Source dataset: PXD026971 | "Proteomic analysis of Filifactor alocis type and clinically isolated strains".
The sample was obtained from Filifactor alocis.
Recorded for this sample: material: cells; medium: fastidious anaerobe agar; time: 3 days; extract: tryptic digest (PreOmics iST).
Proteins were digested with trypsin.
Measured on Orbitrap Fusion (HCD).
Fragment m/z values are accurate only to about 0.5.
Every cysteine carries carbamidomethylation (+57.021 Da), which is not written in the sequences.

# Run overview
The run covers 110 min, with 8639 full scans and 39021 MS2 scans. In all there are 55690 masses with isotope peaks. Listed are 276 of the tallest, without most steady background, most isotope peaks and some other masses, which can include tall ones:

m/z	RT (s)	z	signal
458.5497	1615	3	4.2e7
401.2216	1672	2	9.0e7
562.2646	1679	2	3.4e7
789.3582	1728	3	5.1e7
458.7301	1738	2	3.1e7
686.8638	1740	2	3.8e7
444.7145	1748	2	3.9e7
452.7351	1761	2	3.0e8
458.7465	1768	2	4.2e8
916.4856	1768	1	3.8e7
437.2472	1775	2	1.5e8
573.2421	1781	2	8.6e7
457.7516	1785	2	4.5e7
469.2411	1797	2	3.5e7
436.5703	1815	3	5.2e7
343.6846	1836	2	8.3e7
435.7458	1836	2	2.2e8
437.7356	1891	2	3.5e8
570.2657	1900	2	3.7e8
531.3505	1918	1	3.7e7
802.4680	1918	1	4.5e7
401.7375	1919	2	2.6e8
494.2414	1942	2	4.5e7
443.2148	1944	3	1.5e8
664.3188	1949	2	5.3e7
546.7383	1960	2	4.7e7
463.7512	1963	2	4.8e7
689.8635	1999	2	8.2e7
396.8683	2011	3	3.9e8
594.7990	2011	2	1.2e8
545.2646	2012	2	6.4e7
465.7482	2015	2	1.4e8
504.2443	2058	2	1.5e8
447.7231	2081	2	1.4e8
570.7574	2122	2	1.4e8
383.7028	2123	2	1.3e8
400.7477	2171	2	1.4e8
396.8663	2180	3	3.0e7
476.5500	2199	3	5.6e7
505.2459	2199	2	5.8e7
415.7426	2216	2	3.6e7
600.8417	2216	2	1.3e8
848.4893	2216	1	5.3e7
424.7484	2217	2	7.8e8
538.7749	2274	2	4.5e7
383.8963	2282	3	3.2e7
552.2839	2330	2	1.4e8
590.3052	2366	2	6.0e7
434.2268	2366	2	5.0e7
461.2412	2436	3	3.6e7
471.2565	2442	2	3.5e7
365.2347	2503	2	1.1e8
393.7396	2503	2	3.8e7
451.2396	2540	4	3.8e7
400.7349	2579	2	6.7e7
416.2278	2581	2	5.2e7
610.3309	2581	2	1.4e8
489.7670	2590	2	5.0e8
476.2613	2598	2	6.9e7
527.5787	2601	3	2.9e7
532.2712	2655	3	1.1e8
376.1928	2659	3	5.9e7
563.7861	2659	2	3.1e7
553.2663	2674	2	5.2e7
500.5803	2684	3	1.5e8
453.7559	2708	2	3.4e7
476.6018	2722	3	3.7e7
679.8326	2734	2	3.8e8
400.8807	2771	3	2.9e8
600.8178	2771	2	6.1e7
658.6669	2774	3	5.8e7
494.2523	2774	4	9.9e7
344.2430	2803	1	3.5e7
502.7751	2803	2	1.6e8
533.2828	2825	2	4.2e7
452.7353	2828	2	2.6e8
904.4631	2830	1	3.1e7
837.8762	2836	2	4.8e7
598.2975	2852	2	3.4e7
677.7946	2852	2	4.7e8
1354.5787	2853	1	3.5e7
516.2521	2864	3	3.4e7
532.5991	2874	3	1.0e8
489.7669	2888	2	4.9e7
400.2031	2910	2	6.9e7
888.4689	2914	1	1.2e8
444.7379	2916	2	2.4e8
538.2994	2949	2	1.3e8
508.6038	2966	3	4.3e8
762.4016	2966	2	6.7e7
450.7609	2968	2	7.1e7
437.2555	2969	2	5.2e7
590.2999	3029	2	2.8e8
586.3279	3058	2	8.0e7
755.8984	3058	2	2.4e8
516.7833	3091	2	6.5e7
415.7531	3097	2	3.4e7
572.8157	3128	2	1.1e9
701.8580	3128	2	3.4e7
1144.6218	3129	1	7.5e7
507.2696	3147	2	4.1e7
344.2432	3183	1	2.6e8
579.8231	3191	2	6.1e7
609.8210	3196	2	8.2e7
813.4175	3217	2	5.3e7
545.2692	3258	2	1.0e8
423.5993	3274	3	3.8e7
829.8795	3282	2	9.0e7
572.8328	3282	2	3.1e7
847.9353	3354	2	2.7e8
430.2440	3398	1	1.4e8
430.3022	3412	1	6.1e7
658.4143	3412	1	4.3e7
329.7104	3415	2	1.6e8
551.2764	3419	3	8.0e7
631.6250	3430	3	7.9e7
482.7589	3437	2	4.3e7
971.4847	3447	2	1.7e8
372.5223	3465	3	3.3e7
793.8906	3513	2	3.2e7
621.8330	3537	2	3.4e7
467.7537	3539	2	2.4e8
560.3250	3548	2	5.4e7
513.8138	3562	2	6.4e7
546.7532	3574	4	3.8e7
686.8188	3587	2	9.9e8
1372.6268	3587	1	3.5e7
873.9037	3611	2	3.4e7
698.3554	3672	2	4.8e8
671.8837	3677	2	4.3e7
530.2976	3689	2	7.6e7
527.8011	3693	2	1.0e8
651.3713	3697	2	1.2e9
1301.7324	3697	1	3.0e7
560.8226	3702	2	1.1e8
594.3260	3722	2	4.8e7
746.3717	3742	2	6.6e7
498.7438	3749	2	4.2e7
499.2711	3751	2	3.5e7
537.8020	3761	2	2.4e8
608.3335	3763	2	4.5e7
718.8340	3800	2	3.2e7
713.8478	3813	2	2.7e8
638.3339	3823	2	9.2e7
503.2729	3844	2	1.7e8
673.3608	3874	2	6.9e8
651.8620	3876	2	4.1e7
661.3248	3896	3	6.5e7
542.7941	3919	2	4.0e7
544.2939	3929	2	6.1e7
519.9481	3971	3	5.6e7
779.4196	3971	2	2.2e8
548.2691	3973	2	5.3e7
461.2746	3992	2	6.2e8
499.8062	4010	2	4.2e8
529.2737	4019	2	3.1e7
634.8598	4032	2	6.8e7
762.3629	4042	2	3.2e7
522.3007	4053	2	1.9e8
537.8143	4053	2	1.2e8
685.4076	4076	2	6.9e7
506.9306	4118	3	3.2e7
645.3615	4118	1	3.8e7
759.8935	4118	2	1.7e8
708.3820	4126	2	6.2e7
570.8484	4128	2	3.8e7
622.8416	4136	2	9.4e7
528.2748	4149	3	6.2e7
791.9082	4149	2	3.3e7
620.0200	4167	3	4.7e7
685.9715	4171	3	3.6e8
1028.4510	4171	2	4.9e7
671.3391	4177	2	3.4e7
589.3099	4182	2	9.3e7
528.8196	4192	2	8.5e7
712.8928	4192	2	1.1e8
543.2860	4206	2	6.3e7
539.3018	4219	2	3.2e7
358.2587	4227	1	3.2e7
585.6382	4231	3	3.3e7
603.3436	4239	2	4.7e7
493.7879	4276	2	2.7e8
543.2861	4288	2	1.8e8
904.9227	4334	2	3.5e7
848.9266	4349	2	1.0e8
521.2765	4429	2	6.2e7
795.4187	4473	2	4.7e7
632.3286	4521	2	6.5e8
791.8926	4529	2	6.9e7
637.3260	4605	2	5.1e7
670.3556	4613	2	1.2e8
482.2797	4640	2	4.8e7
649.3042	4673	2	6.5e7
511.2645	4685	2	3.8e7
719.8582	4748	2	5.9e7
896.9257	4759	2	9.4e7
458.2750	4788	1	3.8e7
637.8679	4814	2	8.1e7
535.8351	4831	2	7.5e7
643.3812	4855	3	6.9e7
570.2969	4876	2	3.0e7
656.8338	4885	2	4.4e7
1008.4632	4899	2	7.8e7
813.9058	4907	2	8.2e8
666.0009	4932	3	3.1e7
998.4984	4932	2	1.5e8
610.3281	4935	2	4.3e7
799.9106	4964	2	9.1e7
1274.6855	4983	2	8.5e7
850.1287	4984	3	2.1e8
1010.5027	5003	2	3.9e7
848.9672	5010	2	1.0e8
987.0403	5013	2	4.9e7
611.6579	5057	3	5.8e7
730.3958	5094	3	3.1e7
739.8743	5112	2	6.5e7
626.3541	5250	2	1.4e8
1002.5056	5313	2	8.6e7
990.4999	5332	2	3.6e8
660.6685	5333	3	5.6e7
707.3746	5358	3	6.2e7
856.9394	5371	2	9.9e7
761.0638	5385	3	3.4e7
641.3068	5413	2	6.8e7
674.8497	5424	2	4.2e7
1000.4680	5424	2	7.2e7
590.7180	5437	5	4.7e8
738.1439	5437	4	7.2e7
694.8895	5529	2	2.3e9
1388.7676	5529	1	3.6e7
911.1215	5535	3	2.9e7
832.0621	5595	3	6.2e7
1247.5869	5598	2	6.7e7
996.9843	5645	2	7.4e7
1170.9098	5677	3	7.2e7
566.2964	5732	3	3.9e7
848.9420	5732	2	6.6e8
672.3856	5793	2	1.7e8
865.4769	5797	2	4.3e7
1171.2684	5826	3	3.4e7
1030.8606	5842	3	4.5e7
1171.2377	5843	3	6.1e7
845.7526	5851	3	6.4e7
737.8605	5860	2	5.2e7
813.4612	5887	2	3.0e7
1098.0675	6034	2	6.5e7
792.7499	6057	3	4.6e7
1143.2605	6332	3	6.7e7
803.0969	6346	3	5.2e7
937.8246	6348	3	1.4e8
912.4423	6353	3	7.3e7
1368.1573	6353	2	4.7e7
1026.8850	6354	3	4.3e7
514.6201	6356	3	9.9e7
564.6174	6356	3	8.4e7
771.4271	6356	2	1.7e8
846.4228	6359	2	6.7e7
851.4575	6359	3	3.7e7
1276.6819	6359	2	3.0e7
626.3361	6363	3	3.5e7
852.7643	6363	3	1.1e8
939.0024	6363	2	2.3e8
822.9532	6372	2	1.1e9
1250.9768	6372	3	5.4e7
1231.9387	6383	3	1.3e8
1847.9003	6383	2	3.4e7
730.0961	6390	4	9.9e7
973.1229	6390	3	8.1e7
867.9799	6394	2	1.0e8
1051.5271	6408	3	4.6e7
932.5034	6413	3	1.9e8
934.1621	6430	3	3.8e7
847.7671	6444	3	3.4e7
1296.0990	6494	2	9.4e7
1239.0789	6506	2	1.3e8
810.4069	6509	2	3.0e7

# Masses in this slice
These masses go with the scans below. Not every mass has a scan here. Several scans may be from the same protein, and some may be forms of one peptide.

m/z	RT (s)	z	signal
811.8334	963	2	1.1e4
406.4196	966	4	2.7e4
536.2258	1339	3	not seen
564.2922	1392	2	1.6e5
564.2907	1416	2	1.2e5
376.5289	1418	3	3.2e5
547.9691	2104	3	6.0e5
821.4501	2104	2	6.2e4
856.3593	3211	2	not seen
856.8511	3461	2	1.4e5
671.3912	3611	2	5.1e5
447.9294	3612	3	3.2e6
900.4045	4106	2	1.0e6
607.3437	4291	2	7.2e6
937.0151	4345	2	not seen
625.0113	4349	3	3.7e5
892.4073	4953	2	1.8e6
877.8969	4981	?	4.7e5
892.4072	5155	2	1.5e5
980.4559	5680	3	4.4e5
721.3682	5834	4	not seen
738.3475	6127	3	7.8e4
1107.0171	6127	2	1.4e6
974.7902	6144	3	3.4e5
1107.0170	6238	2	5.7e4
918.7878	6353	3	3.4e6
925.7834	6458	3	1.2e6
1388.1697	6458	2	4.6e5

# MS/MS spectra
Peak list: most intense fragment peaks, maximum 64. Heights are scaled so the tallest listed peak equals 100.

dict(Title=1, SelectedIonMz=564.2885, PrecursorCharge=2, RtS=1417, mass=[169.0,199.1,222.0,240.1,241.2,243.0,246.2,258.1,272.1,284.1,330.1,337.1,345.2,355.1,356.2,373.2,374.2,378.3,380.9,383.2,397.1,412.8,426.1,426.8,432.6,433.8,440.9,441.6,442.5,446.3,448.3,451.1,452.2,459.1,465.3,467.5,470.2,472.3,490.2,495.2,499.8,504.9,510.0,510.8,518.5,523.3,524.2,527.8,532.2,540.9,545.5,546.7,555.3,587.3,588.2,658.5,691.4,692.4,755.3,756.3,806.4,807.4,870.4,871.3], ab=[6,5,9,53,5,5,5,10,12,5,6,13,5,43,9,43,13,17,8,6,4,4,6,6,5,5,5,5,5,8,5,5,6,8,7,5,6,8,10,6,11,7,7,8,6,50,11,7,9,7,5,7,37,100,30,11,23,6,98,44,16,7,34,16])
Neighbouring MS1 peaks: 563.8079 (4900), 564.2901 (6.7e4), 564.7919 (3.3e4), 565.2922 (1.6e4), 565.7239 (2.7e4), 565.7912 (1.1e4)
Candidate: EKDPAPPM[Oxidation]VK - 90%
Peaks accounted for:
587.3  y5
755.3  y7
240.1  b2-H2O
523.3  b5-H2O
756.3  y7 13C
355.1  b3-H2O
373.2  b3
555.3  prec-H2O^2
870.4  y8
588.2  y5 13C
378.3  y7^2
871.3  y8 13C
374.2  b3 13C
499.8  y9^2
658.5  y6
490.2  y4
258.1  b2
472.3  y4-H2O
452.2  b4-H2O
470.2  b4
345.2  a3
246.2  y2

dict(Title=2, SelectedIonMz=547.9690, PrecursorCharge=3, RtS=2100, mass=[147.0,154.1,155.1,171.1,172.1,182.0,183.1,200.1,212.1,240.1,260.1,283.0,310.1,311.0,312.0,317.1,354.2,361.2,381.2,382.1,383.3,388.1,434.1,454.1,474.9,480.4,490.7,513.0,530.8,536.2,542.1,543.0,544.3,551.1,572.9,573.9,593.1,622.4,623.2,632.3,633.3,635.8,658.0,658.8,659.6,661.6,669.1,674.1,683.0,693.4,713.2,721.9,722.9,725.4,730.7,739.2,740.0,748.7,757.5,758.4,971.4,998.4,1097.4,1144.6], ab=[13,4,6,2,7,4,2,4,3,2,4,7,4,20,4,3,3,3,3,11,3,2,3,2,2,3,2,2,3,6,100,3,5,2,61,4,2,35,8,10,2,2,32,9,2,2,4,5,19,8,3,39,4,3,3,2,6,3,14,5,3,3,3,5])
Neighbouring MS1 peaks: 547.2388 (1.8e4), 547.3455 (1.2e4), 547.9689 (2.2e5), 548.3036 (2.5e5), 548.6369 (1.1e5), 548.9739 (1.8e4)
Candidate: QAGAAVGSSRPVAETLK - 99%
Peaks accounted for:
542.1  prec-H2O^3
572.9  y11^2
721.9  y15^2
622.4  y12^2
658.0  y13^2
311.0  b4-NH3
683.0  b15-H2O^2
757.5  y7 or y16^2
147.0  y1
382.1  b5-NH3
632.3  b14-H2O^2
693.4  y14^2
172.1  a2
1144.6  y11
182.0  b2-H2O
200.1  b2
310.1  b4-H2O
260.1  y2
381.2  b5-H2O
361.2  y3
383.3  b5-NH3 13C
240.1  b3-NH3

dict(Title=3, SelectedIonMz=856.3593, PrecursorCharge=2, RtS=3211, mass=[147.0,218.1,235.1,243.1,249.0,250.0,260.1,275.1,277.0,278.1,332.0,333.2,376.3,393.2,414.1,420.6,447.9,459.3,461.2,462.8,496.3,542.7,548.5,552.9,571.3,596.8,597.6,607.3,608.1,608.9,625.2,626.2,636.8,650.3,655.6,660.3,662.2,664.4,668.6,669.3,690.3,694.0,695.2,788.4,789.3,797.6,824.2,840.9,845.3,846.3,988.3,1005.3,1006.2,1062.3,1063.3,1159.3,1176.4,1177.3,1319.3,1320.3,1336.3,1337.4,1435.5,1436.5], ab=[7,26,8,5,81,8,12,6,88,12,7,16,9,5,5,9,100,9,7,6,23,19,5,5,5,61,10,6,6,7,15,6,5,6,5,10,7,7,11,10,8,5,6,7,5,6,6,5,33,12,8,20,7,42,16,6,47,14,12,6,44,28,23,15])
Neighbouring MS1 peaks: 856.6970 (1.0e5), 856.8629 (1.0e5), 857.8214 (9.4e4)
Candidate: LYVCNGCGYEYDAK - 99%
Peaks accounted for:
277.0  b2
249.0  a2
1176.4  y10
1336.3  y11
1062.3  y9
845.3  y7
1337.4  y11 13C
218.1  y2
1435.5  y12
496.3  y4
1005.3  y8
333.2  y3
1063.3  y9 13C
625.2  y5
1436.5  y12 13C
1177.3  y10 13C
1319.3  y11-NH3
846.3  y7 13C
668.6  y11^2
376.3  b3
690.3  b6-NH3
988.3  y8-NH3
788.4  y6
1006.2  y8 13C
147.0  y1
1320.3  y11-NH3 13C
650.3  b5
626.2  y5 13C
607.3  y5-H2O

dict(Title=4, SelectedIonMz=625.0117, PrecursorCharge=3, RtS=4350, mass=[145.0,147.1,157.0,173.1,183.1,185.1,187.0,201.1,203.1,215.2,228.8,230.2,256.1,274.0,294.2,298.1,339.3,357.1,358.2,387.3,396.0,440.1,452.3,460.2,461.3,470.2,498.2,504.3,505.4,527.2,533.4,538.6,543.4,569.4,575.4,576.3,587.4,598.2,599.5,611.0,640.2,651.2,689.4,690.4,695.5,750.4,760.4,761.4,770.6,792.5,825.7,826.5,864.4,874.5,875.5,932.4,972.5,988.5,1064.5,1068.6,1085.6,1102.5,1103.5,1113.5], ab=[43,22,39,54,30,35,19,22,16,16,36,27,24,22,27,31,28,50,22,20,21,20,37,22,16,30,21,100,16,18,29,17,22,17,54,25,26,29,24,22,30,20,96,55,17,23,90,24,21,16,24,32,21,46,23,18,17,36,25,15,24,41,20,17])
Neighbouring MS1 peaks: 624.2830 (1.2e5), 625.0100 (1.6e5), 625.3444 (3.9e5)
Candidate: TATTIVAINNNANAPIFK - 99%
Peaks accounted for:
504.3  y4
689.4  y6
760.4  y7
690.4  y6 13C
575.4  y5
173.1  b2
357.1  b4-H2O
874.5  y8
145.0  a2
1102.5  y10
988.5  y9
470.2  b5-H2O
294.2  y2
587.4  b6
576.3  y5 13C
761.4  y7 13C
256.1  b3-H2O
875.5  y8 13C
750.4  y14^2
147.1  y1
274.0  b3
864.4  b17^2
1103.5  y10 13C
1113.5  b11
505.4  y4 13C

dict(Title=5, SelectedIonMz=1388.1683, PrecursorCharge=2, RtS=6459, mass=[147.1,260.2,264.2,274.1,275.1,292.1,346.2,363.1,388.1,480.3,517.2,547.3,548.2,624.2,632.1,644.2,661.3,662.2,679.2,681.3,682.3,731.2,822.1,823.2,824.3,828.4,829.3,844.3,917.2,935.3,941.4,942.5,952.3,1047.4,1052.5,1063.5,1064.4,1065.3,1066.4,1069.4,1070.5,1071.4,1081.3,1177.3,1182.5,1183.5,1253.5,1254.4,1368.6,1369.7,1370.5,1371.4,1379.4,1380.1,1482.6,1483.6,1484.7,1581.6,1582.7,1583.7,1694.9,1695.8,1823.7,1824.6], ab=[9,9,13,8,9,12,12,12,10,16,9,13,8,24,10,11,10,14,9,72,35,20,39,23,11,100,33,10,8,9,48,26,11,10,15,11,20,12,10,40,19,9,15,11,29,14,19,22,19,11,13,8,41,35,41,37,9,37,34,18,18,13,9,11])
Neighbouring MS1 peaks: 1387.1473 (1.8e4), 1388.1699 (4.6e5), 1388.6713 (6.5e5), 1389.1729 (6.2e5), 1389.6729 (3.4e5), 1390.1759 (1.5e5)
Candidate: QYASDNCLEIVNDALQIFGGSGYLK - 99%
Peaks accounted for:
828.4  y8
681.3  y7
941.4  y9
1379.4  prec-H2O^2
1482.6  y14
1069.4  y10
822.1  b7-NH3
1483.6  y14 13C
1581.6  y15
682.3  y7 13C
1380.1  prec-NH3^2
1582.7  y15 13C
829.3  y8 13C
1182.5  y11
942.5  y9 13C
624.2  y6
823.2  b7-NH3 13C
1064.4  b9-NH3
1368.6  y13
1253.5  y12
1070.5  y10 13C
1694.9  y16
480.3  y4
1081.3  b9
1052.5  y10-NH3
662.2  b6-NH3
1183.5  y11 13C
1695.8  y16 13C
264.2  a2
1065.3  b9-NH3 13C
363.1  b3
292.1  b2
1824.6  y17 13C
1177.3  b10-NH3
952.3  b8
1369.7  y13 13C
661.3  b6-H2O
1823.7  y17
147.1  y1
935.3  b8-NH3
275.1  b2-NH3
679.2  b6
260.2  y2
274.1  b2-H2O

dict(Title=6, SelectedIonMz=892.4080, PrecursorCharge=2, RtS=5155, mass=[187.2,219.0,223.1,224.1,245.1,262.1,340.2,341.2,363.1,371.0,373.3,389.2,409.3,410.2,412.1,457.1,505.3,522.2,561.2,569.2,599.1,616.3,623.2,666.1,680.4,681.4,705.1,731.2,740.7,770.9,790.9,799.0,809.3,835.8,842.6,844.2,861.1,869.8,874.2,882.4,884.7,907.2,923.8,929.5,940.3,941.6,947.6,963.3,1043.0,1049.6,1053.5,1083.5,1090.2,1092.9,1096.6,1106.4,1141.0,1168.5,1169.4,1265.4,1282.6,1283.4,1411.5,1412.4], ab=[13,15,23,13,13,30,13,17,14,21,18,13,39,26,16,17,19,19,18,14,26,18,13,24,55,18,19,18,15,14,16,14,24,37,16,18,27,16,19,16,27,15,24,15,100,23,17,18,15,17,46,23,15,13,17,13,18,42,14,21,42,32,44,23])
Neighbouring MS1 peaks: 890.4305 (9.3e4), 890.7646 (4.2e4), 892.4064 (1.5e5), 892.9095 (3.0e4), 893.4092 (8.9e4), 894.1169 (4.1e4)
Candidate: LGDSENDIMEGTIFDK - 99%
Peaks accounted for:
940.3  y8
680.4  y6
1053.5  y9
1411.5  y12
1282.6  y11
1168.5  y10
409.3  y3
835.8  y15^2
1283.4  y11 13C
262.1  y2
599.1  b6-NH3
809.3  y7
1412.4  y12 13C
505.3  y4-NH3
522.2  y4
844.2  b8
731.2  b7
681.4  y6 13C
616.3  b6
1169.4  y10 13C
245.1  y2-NH3
623.2  y5

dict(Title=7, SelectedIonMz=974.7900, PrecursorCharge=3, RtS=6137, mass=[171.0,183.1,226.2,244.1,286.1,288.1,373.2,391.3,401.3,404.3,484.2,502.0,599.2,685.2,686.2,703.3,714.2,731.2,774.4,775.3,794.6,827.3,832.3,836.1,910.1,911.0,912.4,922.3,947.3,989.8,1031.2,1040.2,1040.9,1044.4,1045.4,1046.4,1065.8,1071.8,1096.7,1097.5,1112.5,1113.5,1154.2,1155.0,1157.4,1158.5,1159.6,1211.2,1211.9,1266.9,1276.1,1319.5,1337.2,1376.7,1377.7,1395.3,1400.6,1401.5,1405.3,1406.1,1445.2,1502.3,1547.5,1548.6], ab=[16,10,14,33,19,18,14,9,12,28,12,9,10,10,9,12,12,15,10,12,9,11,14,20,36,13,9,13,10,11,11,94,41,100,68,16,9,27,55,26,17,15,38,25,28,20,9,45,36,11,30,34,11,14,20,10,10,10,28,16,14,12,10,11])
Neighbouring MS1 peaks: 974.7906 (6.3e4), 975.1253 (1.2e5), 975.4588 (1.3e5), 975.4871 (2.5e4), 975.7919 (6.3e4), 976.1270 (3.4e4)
Relative to scan 6, this peptide measures about 1138.55 Da heavier. Shared peaks include that scan's b7. Shifted by that mass, divided by the ion's charge: that scan's y2 to 1400.6 (y11 here), y3 to 1547.5 (y12 here), y15^2 to 1405.3 (y24^2 here).
Candidate: LGDSENDIMEGTIFDKLPDEWICPK - 99%
Peaks accounted for:
1044.4  y8
1040.2  y17^2
1045.4  y8 13C
1096.7  y18^2
1211.2  y20^2
1154.2  y19^2
910.1  y15^2
1319.5  y22^2
244.1  y2
1405.3  y24^2
1157.4  y9
404.3  y3
1158.5  y9 13C
286.1  b3
171.0  b2
731.2  b7
373.2  b4
1376.7  y23^2
832.3  y6
226.2  y2-H2O
703.3  y5
484.2  b5-H2O
714.2  b7-NH3
827.3  b8-NH3
1548.6  y12 13C
685.2  y5-H2O
599.2  b6-NH3
947.3  y7
774.4  y12^2
1400.6  y11
1401.5  y11 13C
1547.5  y12
502.0  b5

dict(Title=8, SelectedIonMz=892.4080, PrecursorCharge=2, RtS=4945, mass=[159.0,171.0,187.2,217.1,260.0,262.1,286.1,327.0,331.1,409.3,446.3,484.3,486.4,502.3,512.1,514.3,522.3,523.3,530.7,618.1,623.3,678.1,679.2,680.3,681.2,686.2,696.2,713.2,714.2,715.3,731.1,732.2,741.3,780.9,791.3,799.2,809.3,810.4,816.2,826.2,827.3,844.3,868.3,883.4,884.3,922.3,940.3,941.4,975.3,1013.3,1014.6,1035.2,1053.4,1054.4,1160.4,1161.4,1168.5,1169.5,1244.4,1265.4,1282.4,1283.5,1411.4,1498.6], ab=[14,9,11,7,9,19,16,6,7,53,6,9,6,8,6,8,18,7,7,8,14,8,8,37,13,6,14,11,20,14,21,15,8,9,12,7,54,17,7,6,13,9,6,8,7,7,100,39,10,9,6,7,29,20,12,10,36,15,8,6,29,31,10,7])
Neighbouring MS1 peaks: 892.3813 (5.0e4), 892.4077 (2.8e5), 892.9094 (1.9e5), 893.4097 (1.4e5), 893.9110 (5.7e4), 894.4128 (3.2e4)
The same precursor as scan 6, but 4 min earlier. Recurring here: that scan's y5, y6, y7, y8, y9, y10, y11 and y12.
Candidate: LGDSENDIMEGTIFDK - 99%
Peaks accounted for:
940.3  y8
809.3  y7
409.3  y3
941.4  y8 13C
680.3  y6
1168.5  y10
1282.4  y11
1053.4  y9
731.1  b7
1054.4  y9 13C
714.2  b7-NH3
262.1  y2
522.3  y4
810.4  y7 13C
286.1  b3
1169.5  y10 13C
623.3  y5
681.2  y6 13C
827.3  b8-NH3
791.3  y7-H2O
713.2  b7-H2O
1411.4  y12
975.3  b9
171.0  b2
484.3  b5-H2O
844.3  b8
502.3  b5
883.4  prec-H2O^2
1244.4  b12-H2O
816.2  a8
922.3  y8-H2O
523.3  y4 13C
1498.6  y13
1265.4  y11-NH3
826.2  b8-H2O

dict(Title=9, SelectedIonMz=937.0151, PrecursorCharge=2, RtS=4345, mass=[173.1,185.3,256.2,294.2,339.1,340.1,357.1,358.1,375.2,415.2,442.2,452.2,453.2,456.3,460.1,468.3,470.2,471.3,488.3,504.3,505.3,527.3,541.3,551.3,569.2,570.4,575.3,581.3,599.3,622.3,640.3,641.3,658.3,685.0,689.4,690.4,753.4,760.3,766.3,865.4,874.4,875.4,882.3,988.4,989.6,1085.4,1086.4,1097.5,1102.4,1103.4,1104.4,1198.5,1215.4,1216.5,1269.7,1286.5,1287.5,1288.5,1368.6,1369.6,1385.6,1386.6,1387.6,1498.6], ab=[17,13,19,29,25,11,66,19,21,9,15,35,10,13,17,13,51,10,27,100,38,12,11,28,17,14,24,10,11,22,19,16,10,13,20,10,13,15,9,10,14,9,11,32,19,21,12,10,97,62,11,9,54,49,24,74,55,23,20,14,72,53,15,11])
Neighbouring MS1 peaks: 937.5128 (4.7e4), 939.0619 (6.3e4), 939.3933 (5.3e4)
Same neutral mass as scan 4, in a different charge state and at about the same time. Shared peaks include that scan's y2, y4, y5, y6, y7, y8, y9 and y10.
Candidate: TATTIVAINNNANAPIFK - 99%
Peaks accounted for:
504.3  y4
1102.4  y10
1286.5  y12
1385.6  y13
357.1  b4-H2O
1103.4  y10 13C
1287.5  y12 13C
1215.4  y11
1386.6  y13 13C
470.2  b5-H2O
1216.5  y11 13C
505.3  y4 13C
988.4  y9
294.2  y2
488.3  b5
575.3  y5
1269.7  y12-NH3
375.2  b4
1085.4  y10-NH3 or a11
1368.6  y13-NH3
689.4  y6
640.3  b7-H2O
989.6  y9 13C
256.2  b3-H2O
358.1  b4-H2O 13C
460.1  a5
173.1  b2
569.2  b6-H2O
760.3  y7
874.4  y8
753.4  b8-H2O
1498.6  y14
690.4  y6 13C
658.3  b7
471.3  b5-H2O 13C
875.4  y8 13C
1198.5  y11-NH3

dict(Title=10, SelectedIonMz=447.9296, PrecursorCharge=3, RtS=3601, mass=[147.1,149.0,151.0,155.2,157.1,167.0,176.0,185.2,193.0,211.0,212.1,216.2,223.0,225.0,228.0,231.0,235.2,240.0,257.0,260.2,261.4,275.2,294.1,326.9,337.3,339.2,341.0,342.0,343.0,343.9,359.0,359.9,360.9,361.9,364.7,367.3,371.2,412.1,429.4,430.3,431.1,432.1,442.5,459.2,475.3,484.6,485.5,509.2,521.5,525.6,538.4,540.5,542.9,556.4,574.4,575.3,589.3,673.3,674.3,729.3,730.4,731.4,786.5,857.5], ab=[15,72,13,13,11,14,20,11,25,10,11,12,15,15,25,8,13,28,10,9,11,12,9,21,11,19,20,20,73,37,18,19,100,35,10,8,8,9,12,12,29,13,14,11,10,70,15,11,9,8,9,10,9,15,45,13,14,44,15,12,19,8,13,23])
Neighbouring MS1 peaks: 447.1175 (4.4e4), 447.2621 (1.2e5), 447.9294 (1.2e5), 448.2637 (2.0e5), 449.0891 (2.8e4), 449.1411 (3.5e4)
Candidate: EQVQALVDALKK - 99%
Peaks accounted for:
574.4  y5
673.3  y6
857.5  y8
339.2  b3-H2O
674.3  y6 13C
556.4  b5 or y5-H2O
147.1  y1
575.3  y5 13C
786.5  y7
275.2  y2
429.4  y8^2
337.3  y6^2
542.9  y10^2
371.2  y3-NH3

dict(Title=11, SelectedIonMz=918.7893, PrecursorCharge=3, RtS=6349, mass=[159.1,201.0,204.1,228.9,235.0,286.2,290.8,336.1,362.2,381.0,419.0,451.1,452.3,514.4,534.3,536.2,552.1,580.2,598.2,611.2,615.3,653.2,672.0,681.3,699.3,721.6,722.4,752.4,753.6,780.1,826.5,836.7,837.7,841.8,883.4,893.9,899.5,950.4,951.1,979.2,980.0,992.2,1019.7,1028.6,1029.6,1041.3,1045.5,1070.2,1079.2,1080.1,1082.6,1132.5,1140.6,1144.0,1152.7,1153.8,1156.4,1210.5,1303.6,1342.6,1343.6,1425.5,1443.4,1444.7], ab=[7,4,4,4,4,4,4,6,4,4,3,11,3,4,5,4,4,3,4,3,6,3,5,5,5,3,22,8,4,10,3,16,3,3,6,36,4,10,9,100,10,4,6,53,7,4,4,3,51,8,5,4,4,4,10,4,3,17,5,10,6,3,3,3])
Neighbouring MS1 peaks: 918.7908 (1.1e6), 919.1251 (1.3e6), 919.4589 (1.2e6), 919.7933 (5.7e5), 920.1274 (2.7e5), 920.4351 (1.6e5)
Candidate: DGYDFTVGIDLDTPISEAERVVSAGK - 99%
Peaks accounted for:
979.2  y19^2
1028.6  y20^2
1079.2  y21^2
893.9  y17^2
722.4  y14^2
1210.5  y23^2
836.7  y16^2
451.1  b4
780.1  y15^2
1342.6  y13
1152.7  y22^2
950.4  b9-H2O or y18^2
336.1  b3
1343.6  y13 13C
681.3  b6-H2O
699.3  b6
672.0  y13^2
598.2  b5
362.2  y4
1045.5  y10
899.5  y9-NH3
204.1  y2
1132.5  y11
580.2  b5-H2O

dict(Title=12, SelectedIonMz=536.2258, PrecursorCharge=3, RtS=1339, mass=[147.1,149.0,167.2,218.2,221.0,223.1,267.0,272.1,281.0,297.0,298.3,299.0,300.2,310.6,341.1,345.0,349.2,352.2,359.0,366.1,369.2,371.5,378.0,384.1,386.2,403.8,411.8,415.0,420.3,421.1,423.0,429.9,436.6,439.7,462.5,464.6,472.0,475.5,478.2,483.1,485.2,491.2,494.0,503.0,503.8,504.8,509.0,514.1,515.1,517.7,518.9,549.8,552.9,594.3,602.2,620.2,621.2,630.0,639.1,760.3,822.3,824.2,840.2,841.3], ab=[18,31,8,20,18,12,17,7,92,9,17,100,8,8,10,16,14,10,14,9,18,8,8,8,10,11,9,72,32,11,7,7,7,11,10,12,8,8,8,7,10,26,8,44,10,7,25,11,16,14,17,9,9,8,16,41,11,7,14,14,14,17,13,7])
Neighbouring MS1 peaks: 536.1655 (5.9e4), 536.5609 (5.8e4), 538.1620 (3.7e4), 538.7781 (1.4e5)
Candidate: EHHESYGM[Oxidation]EAAMAK - 99%
Peaks accounted for:
281.0  b7^3
620.2  b5 or y6
420.3  y4
491.2  y5
218.2  y2
147.1  y1
267.0  b2
822.3  b7-H2O
349.2  y3
840.2  b7
421.1  y4 13C
485.2  b8-H2O^2 or y9-H2O^2
549.8  b9-H2O^2
411.8  b7-H2O^2
594.3  b10^2
494.0  b8^2 or y9^2
384.1  y7^2
841.3  b7 13C
630.0  b11^2

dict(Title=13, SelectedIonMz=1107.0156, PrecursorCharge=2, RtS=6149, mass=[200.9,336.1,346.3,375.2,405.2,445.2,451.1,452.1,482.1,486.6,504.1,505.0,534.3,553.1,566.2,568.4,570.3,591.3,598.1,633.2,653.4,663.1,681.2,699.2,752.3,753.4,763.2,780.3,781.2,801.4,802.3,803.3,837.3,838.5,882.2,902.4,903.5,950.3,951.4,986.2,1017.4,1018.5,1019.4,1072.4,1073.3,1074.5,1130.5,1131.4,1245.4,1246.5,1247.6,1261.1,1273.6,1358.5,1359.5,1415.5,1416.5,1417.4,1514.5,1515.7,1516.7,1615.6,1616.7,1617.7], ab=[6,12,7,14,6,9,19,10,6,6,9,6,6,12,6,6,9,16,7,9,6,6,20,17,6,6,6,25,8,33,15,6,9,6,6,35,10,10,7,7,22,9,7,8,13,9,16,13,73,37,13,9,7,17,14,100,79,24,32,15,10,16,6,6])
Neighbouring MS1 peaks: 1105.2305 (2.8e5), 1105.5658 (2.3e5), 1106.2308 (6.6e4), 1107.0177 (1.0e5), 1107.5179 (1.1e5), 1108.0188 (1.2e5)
Relative to scan 11, this peptide measures about 541.33 Da lighter. Recurring here: scan 11's b3, b4, b5 and b6. Shifted by that mass, divided by the ion's charge: that scan's y10 to 504.1 (y4 here), y11 to 591.3 (y5 here), y13 to 801.4 (y7 here), y22^2 to 882.2 (y16^2 here).
Candidate: DGYDFTVGIDLDTPISEAER - 99%
Peaks accounted for:
1415.5  y13
1416.5  y13 13C
1245.4  y11
1246.5  y11 13C
902.4  y8
801.4  y7
1514.5  y14
780.3  b7-H2O
1017.4  y9
681.2  b6-H2O
451.1  b4
699.2  b6
1358.5  y12
1130.5  y10
1615.6  y15
591.3  y5
1515.7  y14 13C
802.3  y7 13C
375.2  y3
1359.5  y12 13C
1131.4  y10 13C
336.1  b3
950.3  b9-H2O
903.5  y8 13C
837.3  b8-H2O
1018.5  y9 13C
504.1  y4
781.2  b7-H2O 13C
598.1  b5
951.4  b9-H2O 13C
1616.7  y15 13C
882.2  y16^2
838.5  b8-H2O 13C

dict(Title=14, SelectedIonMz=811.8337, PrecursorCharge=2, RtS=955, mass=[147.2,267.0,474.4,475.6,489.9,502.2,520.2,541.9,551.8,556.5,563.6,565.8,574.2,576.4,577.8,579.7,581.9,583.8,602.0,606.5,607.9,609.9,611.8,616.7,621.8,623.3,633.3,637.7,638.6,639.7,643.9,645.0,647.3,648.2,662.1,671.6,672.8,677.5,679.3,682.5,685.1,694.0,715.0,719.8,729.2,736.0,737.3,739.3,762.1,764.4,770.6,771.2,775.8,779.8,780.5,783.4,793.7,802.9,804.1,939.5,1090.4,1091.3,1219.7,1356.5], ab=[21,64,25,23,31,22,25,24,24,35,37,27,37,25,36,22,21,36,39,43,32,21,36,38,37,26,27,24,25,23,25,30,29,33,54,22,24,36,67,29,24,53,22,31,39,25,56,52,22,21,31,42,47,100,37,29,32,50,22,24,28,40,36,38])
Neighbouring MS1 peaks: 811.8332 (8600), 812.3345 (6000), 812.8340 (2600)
Candidate: EHHESYGM[Oxidation]EAAM[Oxidation]AK - 90%
Peaks accounted for:
267.0  b2
802.9  prec-H2O^2
1356.5  y12
1219.7  y11
783.4  y7 or b6
1090.4  y10
502.2  y9^2
147.2  y1

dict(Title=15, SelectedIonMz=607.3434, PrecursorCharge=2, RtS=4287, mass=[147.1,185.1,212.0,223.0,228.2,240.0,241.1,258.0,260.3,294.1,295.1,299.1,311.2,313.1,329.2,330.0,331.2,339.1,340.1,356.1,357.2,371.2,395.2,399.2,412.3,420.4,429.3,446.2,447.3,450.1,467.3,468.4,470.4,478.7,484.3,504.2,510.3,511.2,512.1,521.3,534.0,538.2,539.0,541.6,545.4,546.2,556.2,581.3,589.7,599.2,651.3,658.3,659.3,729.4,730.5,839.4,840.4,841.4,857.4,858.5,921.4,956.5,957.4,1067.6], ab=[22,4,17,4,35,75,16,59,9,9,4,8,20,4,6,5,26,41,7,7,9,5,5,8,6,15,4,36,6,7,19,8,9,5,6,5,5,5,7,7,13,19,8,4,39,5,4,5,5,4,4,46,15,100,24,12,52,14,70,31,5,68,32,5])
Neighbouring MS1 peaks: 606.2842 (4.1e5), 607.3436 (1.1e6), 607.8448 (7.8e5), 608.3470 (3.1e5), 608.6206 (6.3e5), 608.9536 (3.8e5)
Against scan 10, this peptide measures about 128.09 Da lighter. Shared peaks include scan 10's y1. Moved by the same mass, divided by the ion's charge: that scan's y5 to 446.2 (y4 here), y6 to 545.4 (y5 here), y7 to 658.3 (y6 here), y8 to 729.4 (y7 here), y10^2 to 478.7 (y9^2 here).
Candidate: EQVQALVDALK - 99%
Peaks accounted for:
729.4  y7
240.0  b2-H2O
857.4  y8
956.5  y9
258.0  b2
840.4  y8-NH3
658.3  y6
339.1  b3-H2O
545.4  y5
446.2  y4
957.4  y9 13C
858.5  y8 13C
331.2  y3
730.5  y7 13C
147.1  y1
467.3  b4-H2O
538.2  b5-H2O
420.4  y8-H2O^2
659.3  y6 13C
841.4  y8-NH3 13C
534.0  y10-H2O^2
839.4  y8-H2O
357.2  b3
260.3  y2
539.0  b5-H2O 13C
468.4  b4-H2O 13C
447.3  y4 13C
329.2  a3
546.2  y5 13C
478.7  y9^2
556.2  b5
651.3  b6-H2O
313.1  y3-H2O

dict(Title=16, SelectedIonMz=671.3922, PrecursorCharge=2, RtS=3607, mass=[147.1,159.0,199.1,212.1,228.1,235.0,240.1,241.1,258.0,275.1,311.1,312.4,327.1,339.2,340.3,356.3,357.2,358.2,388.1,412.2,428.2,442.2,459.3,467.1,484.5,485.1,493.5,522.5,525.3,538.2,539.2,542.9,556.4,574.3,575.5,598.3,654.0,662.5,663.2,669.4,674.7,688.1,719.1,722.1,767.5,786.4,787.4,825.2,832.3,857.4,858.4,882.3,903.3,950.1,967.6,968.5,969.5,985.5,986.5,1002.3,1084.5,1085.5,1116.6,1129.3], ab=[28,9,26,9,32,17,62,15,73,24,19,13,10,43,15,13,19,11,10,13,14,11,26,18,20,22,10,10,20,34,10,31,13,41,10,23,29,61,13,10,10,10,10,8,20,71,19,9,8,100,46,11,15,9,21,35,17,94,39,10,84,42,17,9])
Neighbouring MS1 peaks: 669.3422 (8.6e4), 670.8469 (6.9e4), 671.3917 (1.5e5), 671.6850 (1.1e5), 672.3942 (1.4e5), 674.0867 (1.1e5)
Same neutral mass as scan 10, at another charge and at about the same time. The peaks in common include that scan's y1, y2, y5, y7, y8 and y10^2.
Candidate: EQVQALVDALKK - 99%
Peaks accounted for:
857.4  y8
985.5  y9
1084.5  y10
258.0  b2
786.4  y7
240.1  b2-H2O
662.5  prec-H2O^2
858.4  y8 13C
1085.5  y10 13C
574.3  y5
986.5  y9 13C
968.5  y9-NH3
538.2  b5-H2O
542.9  y10^2
147.1  y1
459.3  y4
275.1  y2
485.1  b4
357.2  b3
787.4  y7 13C
467.1  b4-H2O
969.5  y9-NH3 13C
442.2  y4-NH3
493.5  y9^2
388.1  y3
669.4  b6

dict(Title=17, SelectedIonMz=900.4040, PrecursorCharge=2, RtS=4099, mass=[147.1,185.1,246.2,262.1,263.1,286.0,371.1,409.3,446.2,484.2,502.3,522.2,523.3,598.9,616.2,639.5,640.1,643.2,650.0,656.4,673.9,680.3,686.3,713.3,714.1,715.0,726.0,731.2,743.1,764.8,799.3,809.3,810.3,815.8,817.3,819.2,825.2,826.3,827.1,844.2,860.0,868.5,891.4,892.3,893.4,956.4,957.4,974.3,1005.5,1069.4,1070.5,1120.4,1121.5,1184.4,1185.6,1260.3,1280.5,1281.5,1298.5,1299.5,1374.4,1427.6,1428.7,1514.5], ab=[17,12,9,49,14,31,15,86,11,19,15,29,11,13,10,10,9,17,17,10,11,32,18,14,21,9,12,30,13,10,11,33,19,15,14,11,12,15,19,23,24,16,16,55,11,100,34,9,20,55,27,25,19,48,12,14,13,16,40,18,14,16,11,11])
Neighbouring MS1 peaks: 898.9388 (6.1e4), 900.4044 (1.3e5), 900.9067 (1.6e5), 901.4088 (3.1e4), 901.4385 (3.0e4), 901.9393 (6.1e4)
Relative to scan 6, the neutral mass is about 15.99 Da heavier. Recurring here: scan 6's b6, b7, b8, y2, y3, y4, y6 and y7. Shifted by that mass: that scan's y8 to 956.4, y9 to 1069.4, y10 to 1184.4, y11 to 1298.5, y12 to 1427.6.
Candidate: LGDSENDIM[Oxidation]EGTIFDK - 99%
Peaks accounted for:
956.4  y8
409.3  y3
1069.4  y9
892.3  prec-NH3^2
262.1  y2
1184.4  y10
1298.5  y11
957.4  y8 13C
809.3  y7
680.3  y6
286.0  b3
731.2  b7
522.2  y4
1070.5  y9 13C
1120.4  b10
844.2  b8
484.2  b5-H2O
1121.5  b10 13C
810.3  y7 13C
1299.5  y11 13C
147.1  y1
650.0  y11^2
1427.6  y12
891.4  prec-H2O^2
1281.5  y11-NH3
502.3  b5
826.3  b8-H2O
713.3  b7-H2O
1280.5  y11-H2O
1185.6  y10 13C
523.3  y4 13C
1514.5  y13
1428.7  y12 13C
616.2  b6
974.3  b9-NH3

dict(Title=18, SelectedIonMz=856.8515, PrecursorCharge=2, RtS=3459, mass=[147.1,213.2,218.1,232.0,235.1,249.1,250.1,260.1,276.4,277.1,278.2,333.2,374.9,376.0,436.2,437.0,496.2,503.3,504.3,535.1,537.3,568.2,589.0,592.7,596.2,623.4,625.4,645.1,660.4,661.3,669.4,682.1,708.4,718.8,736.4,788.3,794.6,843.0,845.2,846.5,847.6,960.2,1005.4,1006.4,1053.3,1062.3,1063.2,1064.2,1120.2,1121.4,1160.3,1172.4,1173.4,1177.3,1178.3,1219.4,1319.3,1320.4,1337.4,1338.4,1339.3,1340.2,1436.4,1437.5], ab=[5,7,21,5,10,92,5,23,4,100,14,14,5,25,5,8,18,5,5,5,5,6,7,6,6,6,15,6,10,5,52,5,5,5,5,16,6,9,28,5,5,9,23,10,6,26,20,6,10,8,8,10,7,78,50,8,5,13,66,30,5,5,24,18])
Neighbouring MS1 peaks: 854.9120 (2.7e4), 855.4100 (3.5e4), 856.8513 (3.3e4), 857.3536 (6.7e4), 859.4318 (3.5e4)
Compared with scan 3, the neutral mass is about 0.98 Da heavier. Shared peaks include that scan's y2, y3, y4, y5, y6, y7, y8 and y9.
Candidate: LYVCN[Deamidated]GCGYEYDAK - 95%
Peaks accounted for:
277.1  b2
249.1  a2
1177.3  y10
1337.4  y11
669.4  y11^2
1178.3  y10 13C
1338.4  y11 13C
845.2  y7
1062.3  y9
376.0  b3
1436.4  y12
1005.4  y8
260.1  b2-NH3
218.1  y2
1063.2  y9 13C
496.2  y4
1437.5  y12 13C
788.3  y6
625.4  y5
333.2  y3
1320.4  y11-NH3
660.4  y11-H2O^2
1006.4  y8 13C
1160.3  y10-NH3
623.4  a5
503.3  y8^2
708.4  b6
718.8  y12^2
147.1  y1

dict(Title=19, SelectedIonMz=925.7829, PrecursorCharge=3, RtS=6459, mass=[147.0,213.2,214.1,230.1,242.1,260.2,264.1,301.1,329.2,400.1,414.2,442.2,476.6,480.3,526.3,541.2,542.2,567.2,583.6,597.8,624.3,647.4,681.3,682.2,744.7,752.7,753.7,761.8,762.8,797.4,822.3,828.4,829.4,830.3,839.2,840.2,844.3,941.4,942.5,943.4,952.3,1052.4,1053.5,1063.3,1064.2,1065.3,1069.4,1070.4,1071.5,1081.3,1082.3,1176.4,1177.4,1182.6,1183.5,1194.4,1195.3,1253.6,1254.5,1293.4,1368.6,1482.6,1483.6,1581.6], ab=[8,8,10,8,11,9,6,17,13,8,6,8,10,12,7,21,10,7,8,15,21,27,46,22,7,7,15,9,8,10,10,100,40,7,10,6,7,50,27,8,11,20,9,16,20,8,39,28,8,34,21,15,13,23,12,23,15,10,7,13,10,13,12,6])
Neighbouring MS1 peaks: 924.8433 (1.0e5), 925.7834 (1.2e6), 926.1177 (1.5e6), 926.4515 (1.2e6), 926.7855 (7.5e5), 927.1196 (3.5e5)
The same neutral mass as scan 5, in a different charge state and at about the same time. The peaks in common include that scan's y8, y9, y10, y11, y12, y13, y14 and y15.
Candidate: QYASDNCLEIVNDALQIFGGSGYLK - 99%
Peaks accounted for:
828.4  y8
941.4  y9
681.3  y7
829.4  y8 13C
1069.4  y10
1081.3  b9
1070.4  y10 13C
942.5  y9 13C
647.4  b11^2
1182.6  y11
1194.4  b10
682.2  y7 13C
541.2  b9^2
624.3  y6
1082.3  b9 13C
1052.4  y10-NH3
1064.2  b9-NH3
1063.3  b9-H2O
1176.4  b10-H2O
597.8  b10^2
1195.3  b10 13C
1482.6  y14
1293.4  b11
1183.5  y11 13C
1483.6  y14 13C
480.3  y4
242.1  y2-H2O
952.3  b8
822.3  b7-NH3
1368.6  y13
797.4  b14^2
1253.6  y12
839.2  b7
476.6  b8^2
1053.5  y10-NH3 13C
761.8  b13^2
260.2  y2
1065.3  b9-NH3 13C
147.0  y1
567.2  y5
1254.5  y12 13C
752.7  b13-H2O^2
1581.6  y15
840.2  b7 13C
264.1  a2

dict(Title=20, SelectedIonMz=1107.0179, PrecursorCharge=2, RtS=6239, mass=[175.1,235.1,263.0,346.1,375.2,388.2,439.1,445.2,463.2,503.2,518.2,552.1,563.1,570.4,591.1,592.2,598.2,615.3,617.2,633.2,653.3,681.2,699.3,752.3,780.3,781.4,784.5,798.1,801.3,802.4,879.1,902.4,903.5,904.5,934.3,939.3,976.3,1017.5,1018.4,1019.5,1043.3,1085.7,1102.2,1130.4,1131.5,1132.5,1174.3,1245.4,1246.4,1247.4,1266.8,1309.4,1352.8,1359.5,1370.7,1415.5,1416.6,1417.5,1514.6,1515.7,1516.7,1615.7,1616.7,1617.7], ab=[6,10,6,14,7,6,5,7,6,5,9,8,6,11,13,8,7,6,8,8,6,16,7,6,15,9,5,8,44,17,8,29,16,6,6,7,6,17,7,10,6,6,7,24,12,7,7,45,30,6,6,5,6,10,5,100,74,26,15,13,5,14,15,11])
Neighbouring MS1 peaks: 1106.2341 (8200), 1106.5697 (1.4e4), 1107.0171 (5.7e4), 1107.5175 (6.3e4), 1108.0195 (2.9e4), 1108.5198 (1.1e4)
The same precursor as scan 13. Recurring here: that scan's y7, y8, y9, y10, y11, y13, y14 and y15.
Candidate: DGYDFTVGIDLDTPISEAER - 99%
Peaks accounted for:
1415.5  y13
1416.6  y13 13C
1245.4  y11
801.3  y7
1246.4  y11 13C
902.4  y8
1130.4  y10
802.4  y7 13C
1017.5  y9
681.2  b6-H2O
903.5  y8 13C
780.3  b7-H2O
1616.7  y15 13C
1514.6  y14
1615.7  y15
591.1  y5
1515.7  y14 13C
1131.5  y10 13C
781.4  b7-H2O 13C
798.1  b7
598.2  b5
1018.4  y9 13C
375.2  y3
939.3  y17^2
175.1  y1

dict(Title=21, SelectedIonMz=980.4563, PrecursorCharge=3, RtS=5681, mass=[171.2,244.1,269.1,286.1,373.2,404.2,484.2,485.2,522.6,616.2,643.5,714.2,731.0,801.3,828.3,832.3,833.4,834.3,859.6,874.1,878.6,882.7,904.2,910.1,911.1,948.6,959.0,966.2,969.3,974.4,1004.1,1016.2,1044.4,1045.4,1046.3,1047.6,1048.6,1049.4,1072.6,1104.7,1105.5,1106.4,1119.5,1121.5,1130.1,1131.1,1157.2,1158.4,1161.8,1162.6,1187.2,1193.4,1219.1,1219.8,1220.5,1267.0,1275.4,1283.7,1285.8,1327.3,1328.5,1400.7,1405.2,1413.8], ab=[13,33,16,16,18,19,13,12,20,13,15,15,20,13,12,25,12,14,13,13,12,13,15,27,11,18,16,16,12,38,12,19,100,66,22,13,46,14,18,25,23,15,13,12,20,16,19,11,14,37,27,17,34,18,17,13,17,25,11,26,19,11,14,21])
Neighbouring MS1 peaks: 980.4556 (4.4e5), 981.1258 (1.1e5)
Candidate: LGDSENDIM[Oxidation]EGTIFDKLPDEWICPK picked at isotope +1 - 99%
Peaks accounted for:
1044.4  y8
1045.4  y8 13C
1219.1  y20^2
244.1  y2
910.1  y15^2
1327.3  y22^2
832.3  y6
1104.7  y18^2
1283.7  y21^2
522.6  y8^2
404.2  y3
373.2  b4
286.1  b3
714.2  b7-NH3
616.2  b6
171.2  b2
833.4  y6 13C
1285.8  y10
1400.7  y11

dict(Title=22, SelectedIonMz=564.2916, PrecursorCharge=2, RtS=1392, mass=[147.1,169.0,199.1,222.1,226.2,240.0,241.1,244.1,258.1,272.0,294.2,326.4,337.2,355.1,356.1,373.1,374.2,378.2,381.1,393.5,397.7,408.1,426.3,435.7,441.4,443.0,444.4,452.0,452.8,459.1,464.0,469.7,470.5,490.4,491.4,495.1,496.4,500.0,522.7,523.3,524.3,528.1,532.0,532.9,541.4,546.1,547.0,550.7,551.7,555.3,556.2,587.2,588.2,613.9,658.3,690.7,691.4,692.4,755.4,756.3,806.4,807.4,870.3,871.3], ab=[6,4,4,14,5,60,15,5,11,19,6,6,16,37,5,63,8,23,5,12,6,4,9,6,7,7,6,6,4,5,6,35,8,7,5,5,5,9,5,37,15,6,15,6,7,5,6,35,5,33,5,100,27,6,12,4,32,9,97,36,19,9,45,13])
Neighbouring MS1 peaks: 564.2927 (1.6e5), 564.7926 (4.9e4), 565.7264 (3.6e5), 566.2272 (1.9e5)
Same precursor as scan 1 and at about the same time. The peaks in common include scan 1's b2, b3, y5, y6, y7, y7^2, y8 and y9^2.
Candidate: EKDPAPPM[Oxidation]VK - 99%
Peaks accounted for:
587.2  y5
755.4  y7
373.1  b3
240.0  b2-H2O
870.3  y8
355.1  b3-H2O
756.3  y7 13C
555.3  prec-H2O^2
588.2  y5 13C
378.2  y7^2
871.3  y8 13C
658.3  y6
258.1  b2
500.0  y9^2
374.2  b3 13C
294.2  y5^2
435.7  y8^2
147.1  y1

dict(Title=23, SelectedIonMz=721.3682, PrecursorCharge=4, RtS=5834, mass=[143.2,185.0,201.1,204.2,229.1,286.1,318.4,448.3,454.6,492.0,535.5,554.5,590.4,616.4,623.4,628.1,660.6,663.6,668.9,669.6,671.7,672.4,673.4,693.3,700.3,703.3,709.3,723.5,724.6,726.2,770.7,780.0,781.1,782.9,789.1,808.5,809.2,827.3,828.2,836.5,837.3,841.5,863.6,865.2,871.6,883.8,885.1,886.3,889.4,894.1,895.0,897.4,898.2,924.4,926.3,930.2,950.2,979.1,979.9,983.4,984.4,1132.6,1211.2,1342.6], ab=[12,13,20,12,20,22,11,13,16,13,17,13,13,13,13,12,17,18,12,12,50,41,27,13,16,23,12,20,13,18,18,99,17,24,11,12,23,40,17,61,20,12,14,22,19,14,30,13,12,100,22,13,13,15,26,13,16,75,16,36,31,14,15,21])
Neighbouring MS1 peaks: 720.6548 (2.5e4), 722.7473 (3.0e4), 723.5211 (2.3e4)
Against scan 11, this peptide measures about 128.10 Da heavier. Shared peaks include scan 11's y2, y11, y13, y13^2, y15^2, y16^2, y17^2 and y19^2. Shifted by that mass: scan 11's b5 to 726.2 (b6 here), b6 to 827.3 (b7 here).
Candidate: KDGYDFTVGIDLDTPISEAERVVSAGK - 99%
Peaks accounted for:
894.1  y17^2
780.0  y15^2
979.1  y19^2
836.5  y16^2
671.7  y13^2
827.3  b7
983.4  b9
926.3  b8
809.2  b7-H2O
1342.6  y13
726.2  b6
828.2  b7 13C
1132.6  y11
623.4  y12^2
204.2  y2

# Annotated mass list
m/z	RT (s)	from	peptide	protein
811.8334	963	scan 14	EHHESYGM[Oxidation]EAAM[Oxidation]AK	Rubredoxin (D6GTM4)
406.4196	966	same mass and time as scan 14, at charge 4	EHHESYGM[Oxidation]EAAM[Oxidation]AK	Rubredoxin (D6GTM4)
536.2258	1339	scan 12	EHHESYGM[Oxidation]EAAMAK	Rubredoxin (D6GTM4)
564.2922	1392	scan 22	EKDPAPPM[Oxidation]VK	Rubredoxin (D6GTM4)
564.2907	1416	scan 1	EKDPAPPM[Oxidation]VK	Rubredoxin (D6GTM4)
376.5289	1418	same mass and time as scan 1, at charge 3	EKDPAPPM[Oxidation]VK	Rubredoxin (D6GTM4)
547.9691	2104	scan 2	QAGAAVGSSRPVAETLK	Rubredoxin (D6GTM4)
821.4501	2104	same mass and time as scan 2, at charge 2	QAGAAVGSSRPVAETLK	Rubredoxin (D6GTM4)
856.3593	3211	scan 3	LYVCNGCGYEYDAK	Rubredoxin (D6GTM4)
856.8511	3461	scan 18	LYVCN[Deamidated]GCGYEYDAK	Rubredoxin (D6GTM4)
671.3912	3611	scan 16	EQVQALVDALKK	Rubredoxin (D6GTM4)
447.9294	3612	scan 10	EQVQALVDALKK	Rubredoxin (D6GTM4)
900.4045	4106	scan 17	LGDSENDIM[Oxidation]EGTIFDK	Rubredoxin (D6GTM4)
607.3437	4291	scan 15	EQVQALVDALK	Rubredoxin (D6GTM4)
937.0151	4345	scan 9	TATTIVAINNNANAPIFK	Rubredoxin (D6GTM4)
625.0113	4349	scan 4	TATTIVAINNNANAPIFK	Rubredoxin (D6GTM4)
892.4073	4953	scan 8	LGDSENDIMEGTIFDK	Rubredoxin (D6GTM4)
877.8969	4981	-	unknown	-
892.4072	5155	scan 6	LGDSENDIMEGTIFDK	Rubredoxin (D6GTM4)
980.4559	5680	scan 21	LGDSENDIM[Oxidation]EGTIFDKLPDEWICPK picked at isotope +1	Rubredoxin (D6GTM4)
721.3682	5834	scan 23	KDGYDFTVGIDLDTPISEAERVVSAGK	Rubredoxin (D6GTM4)
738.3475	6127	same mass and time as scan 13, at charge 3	DGYDFTVGIDLDTPISEAER	Rubredoxin (D6GTM4)
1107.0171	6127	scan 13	DGYDFTVGIDLDTPISEAER	Rubredoxin (D6GTM4)
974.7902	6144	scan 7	LGDSENDIMEGTIFDKLPDEWICPK	Rubredoxin (D6GTM4)
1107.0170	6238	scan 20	DGYDFTVGIDLDTPISEAER	Rubredoxin (D6GTM4)
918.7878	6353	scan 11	DGYDFTVGIDLDTPISEAERVVSAGK	Rubredoxin (D6GTM4)
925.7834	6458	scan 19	QYASDNCLEIVNDALQIFGGSGYLK	Rubredoxin (D6GTM4)
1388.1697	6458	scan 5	QYASDNCLEIVNDALQIFGGSGYLK	Rubredoxin (D6GTM4)

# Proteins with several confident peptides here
- Scans 1, 2, 3, 4, 5, 6, 7, 8, 9, 10, 11, 12, 13, 14, 15, 16, 17, 18, 19, 20, 21, 22 and 23: 13 peptides of Rubredoxin (HMPREF0389_01462, D6GTM4). These scans cover residues 307-345, 413-450, 467-483, 520-537, 563-572 and 587-625 of its 643 residues.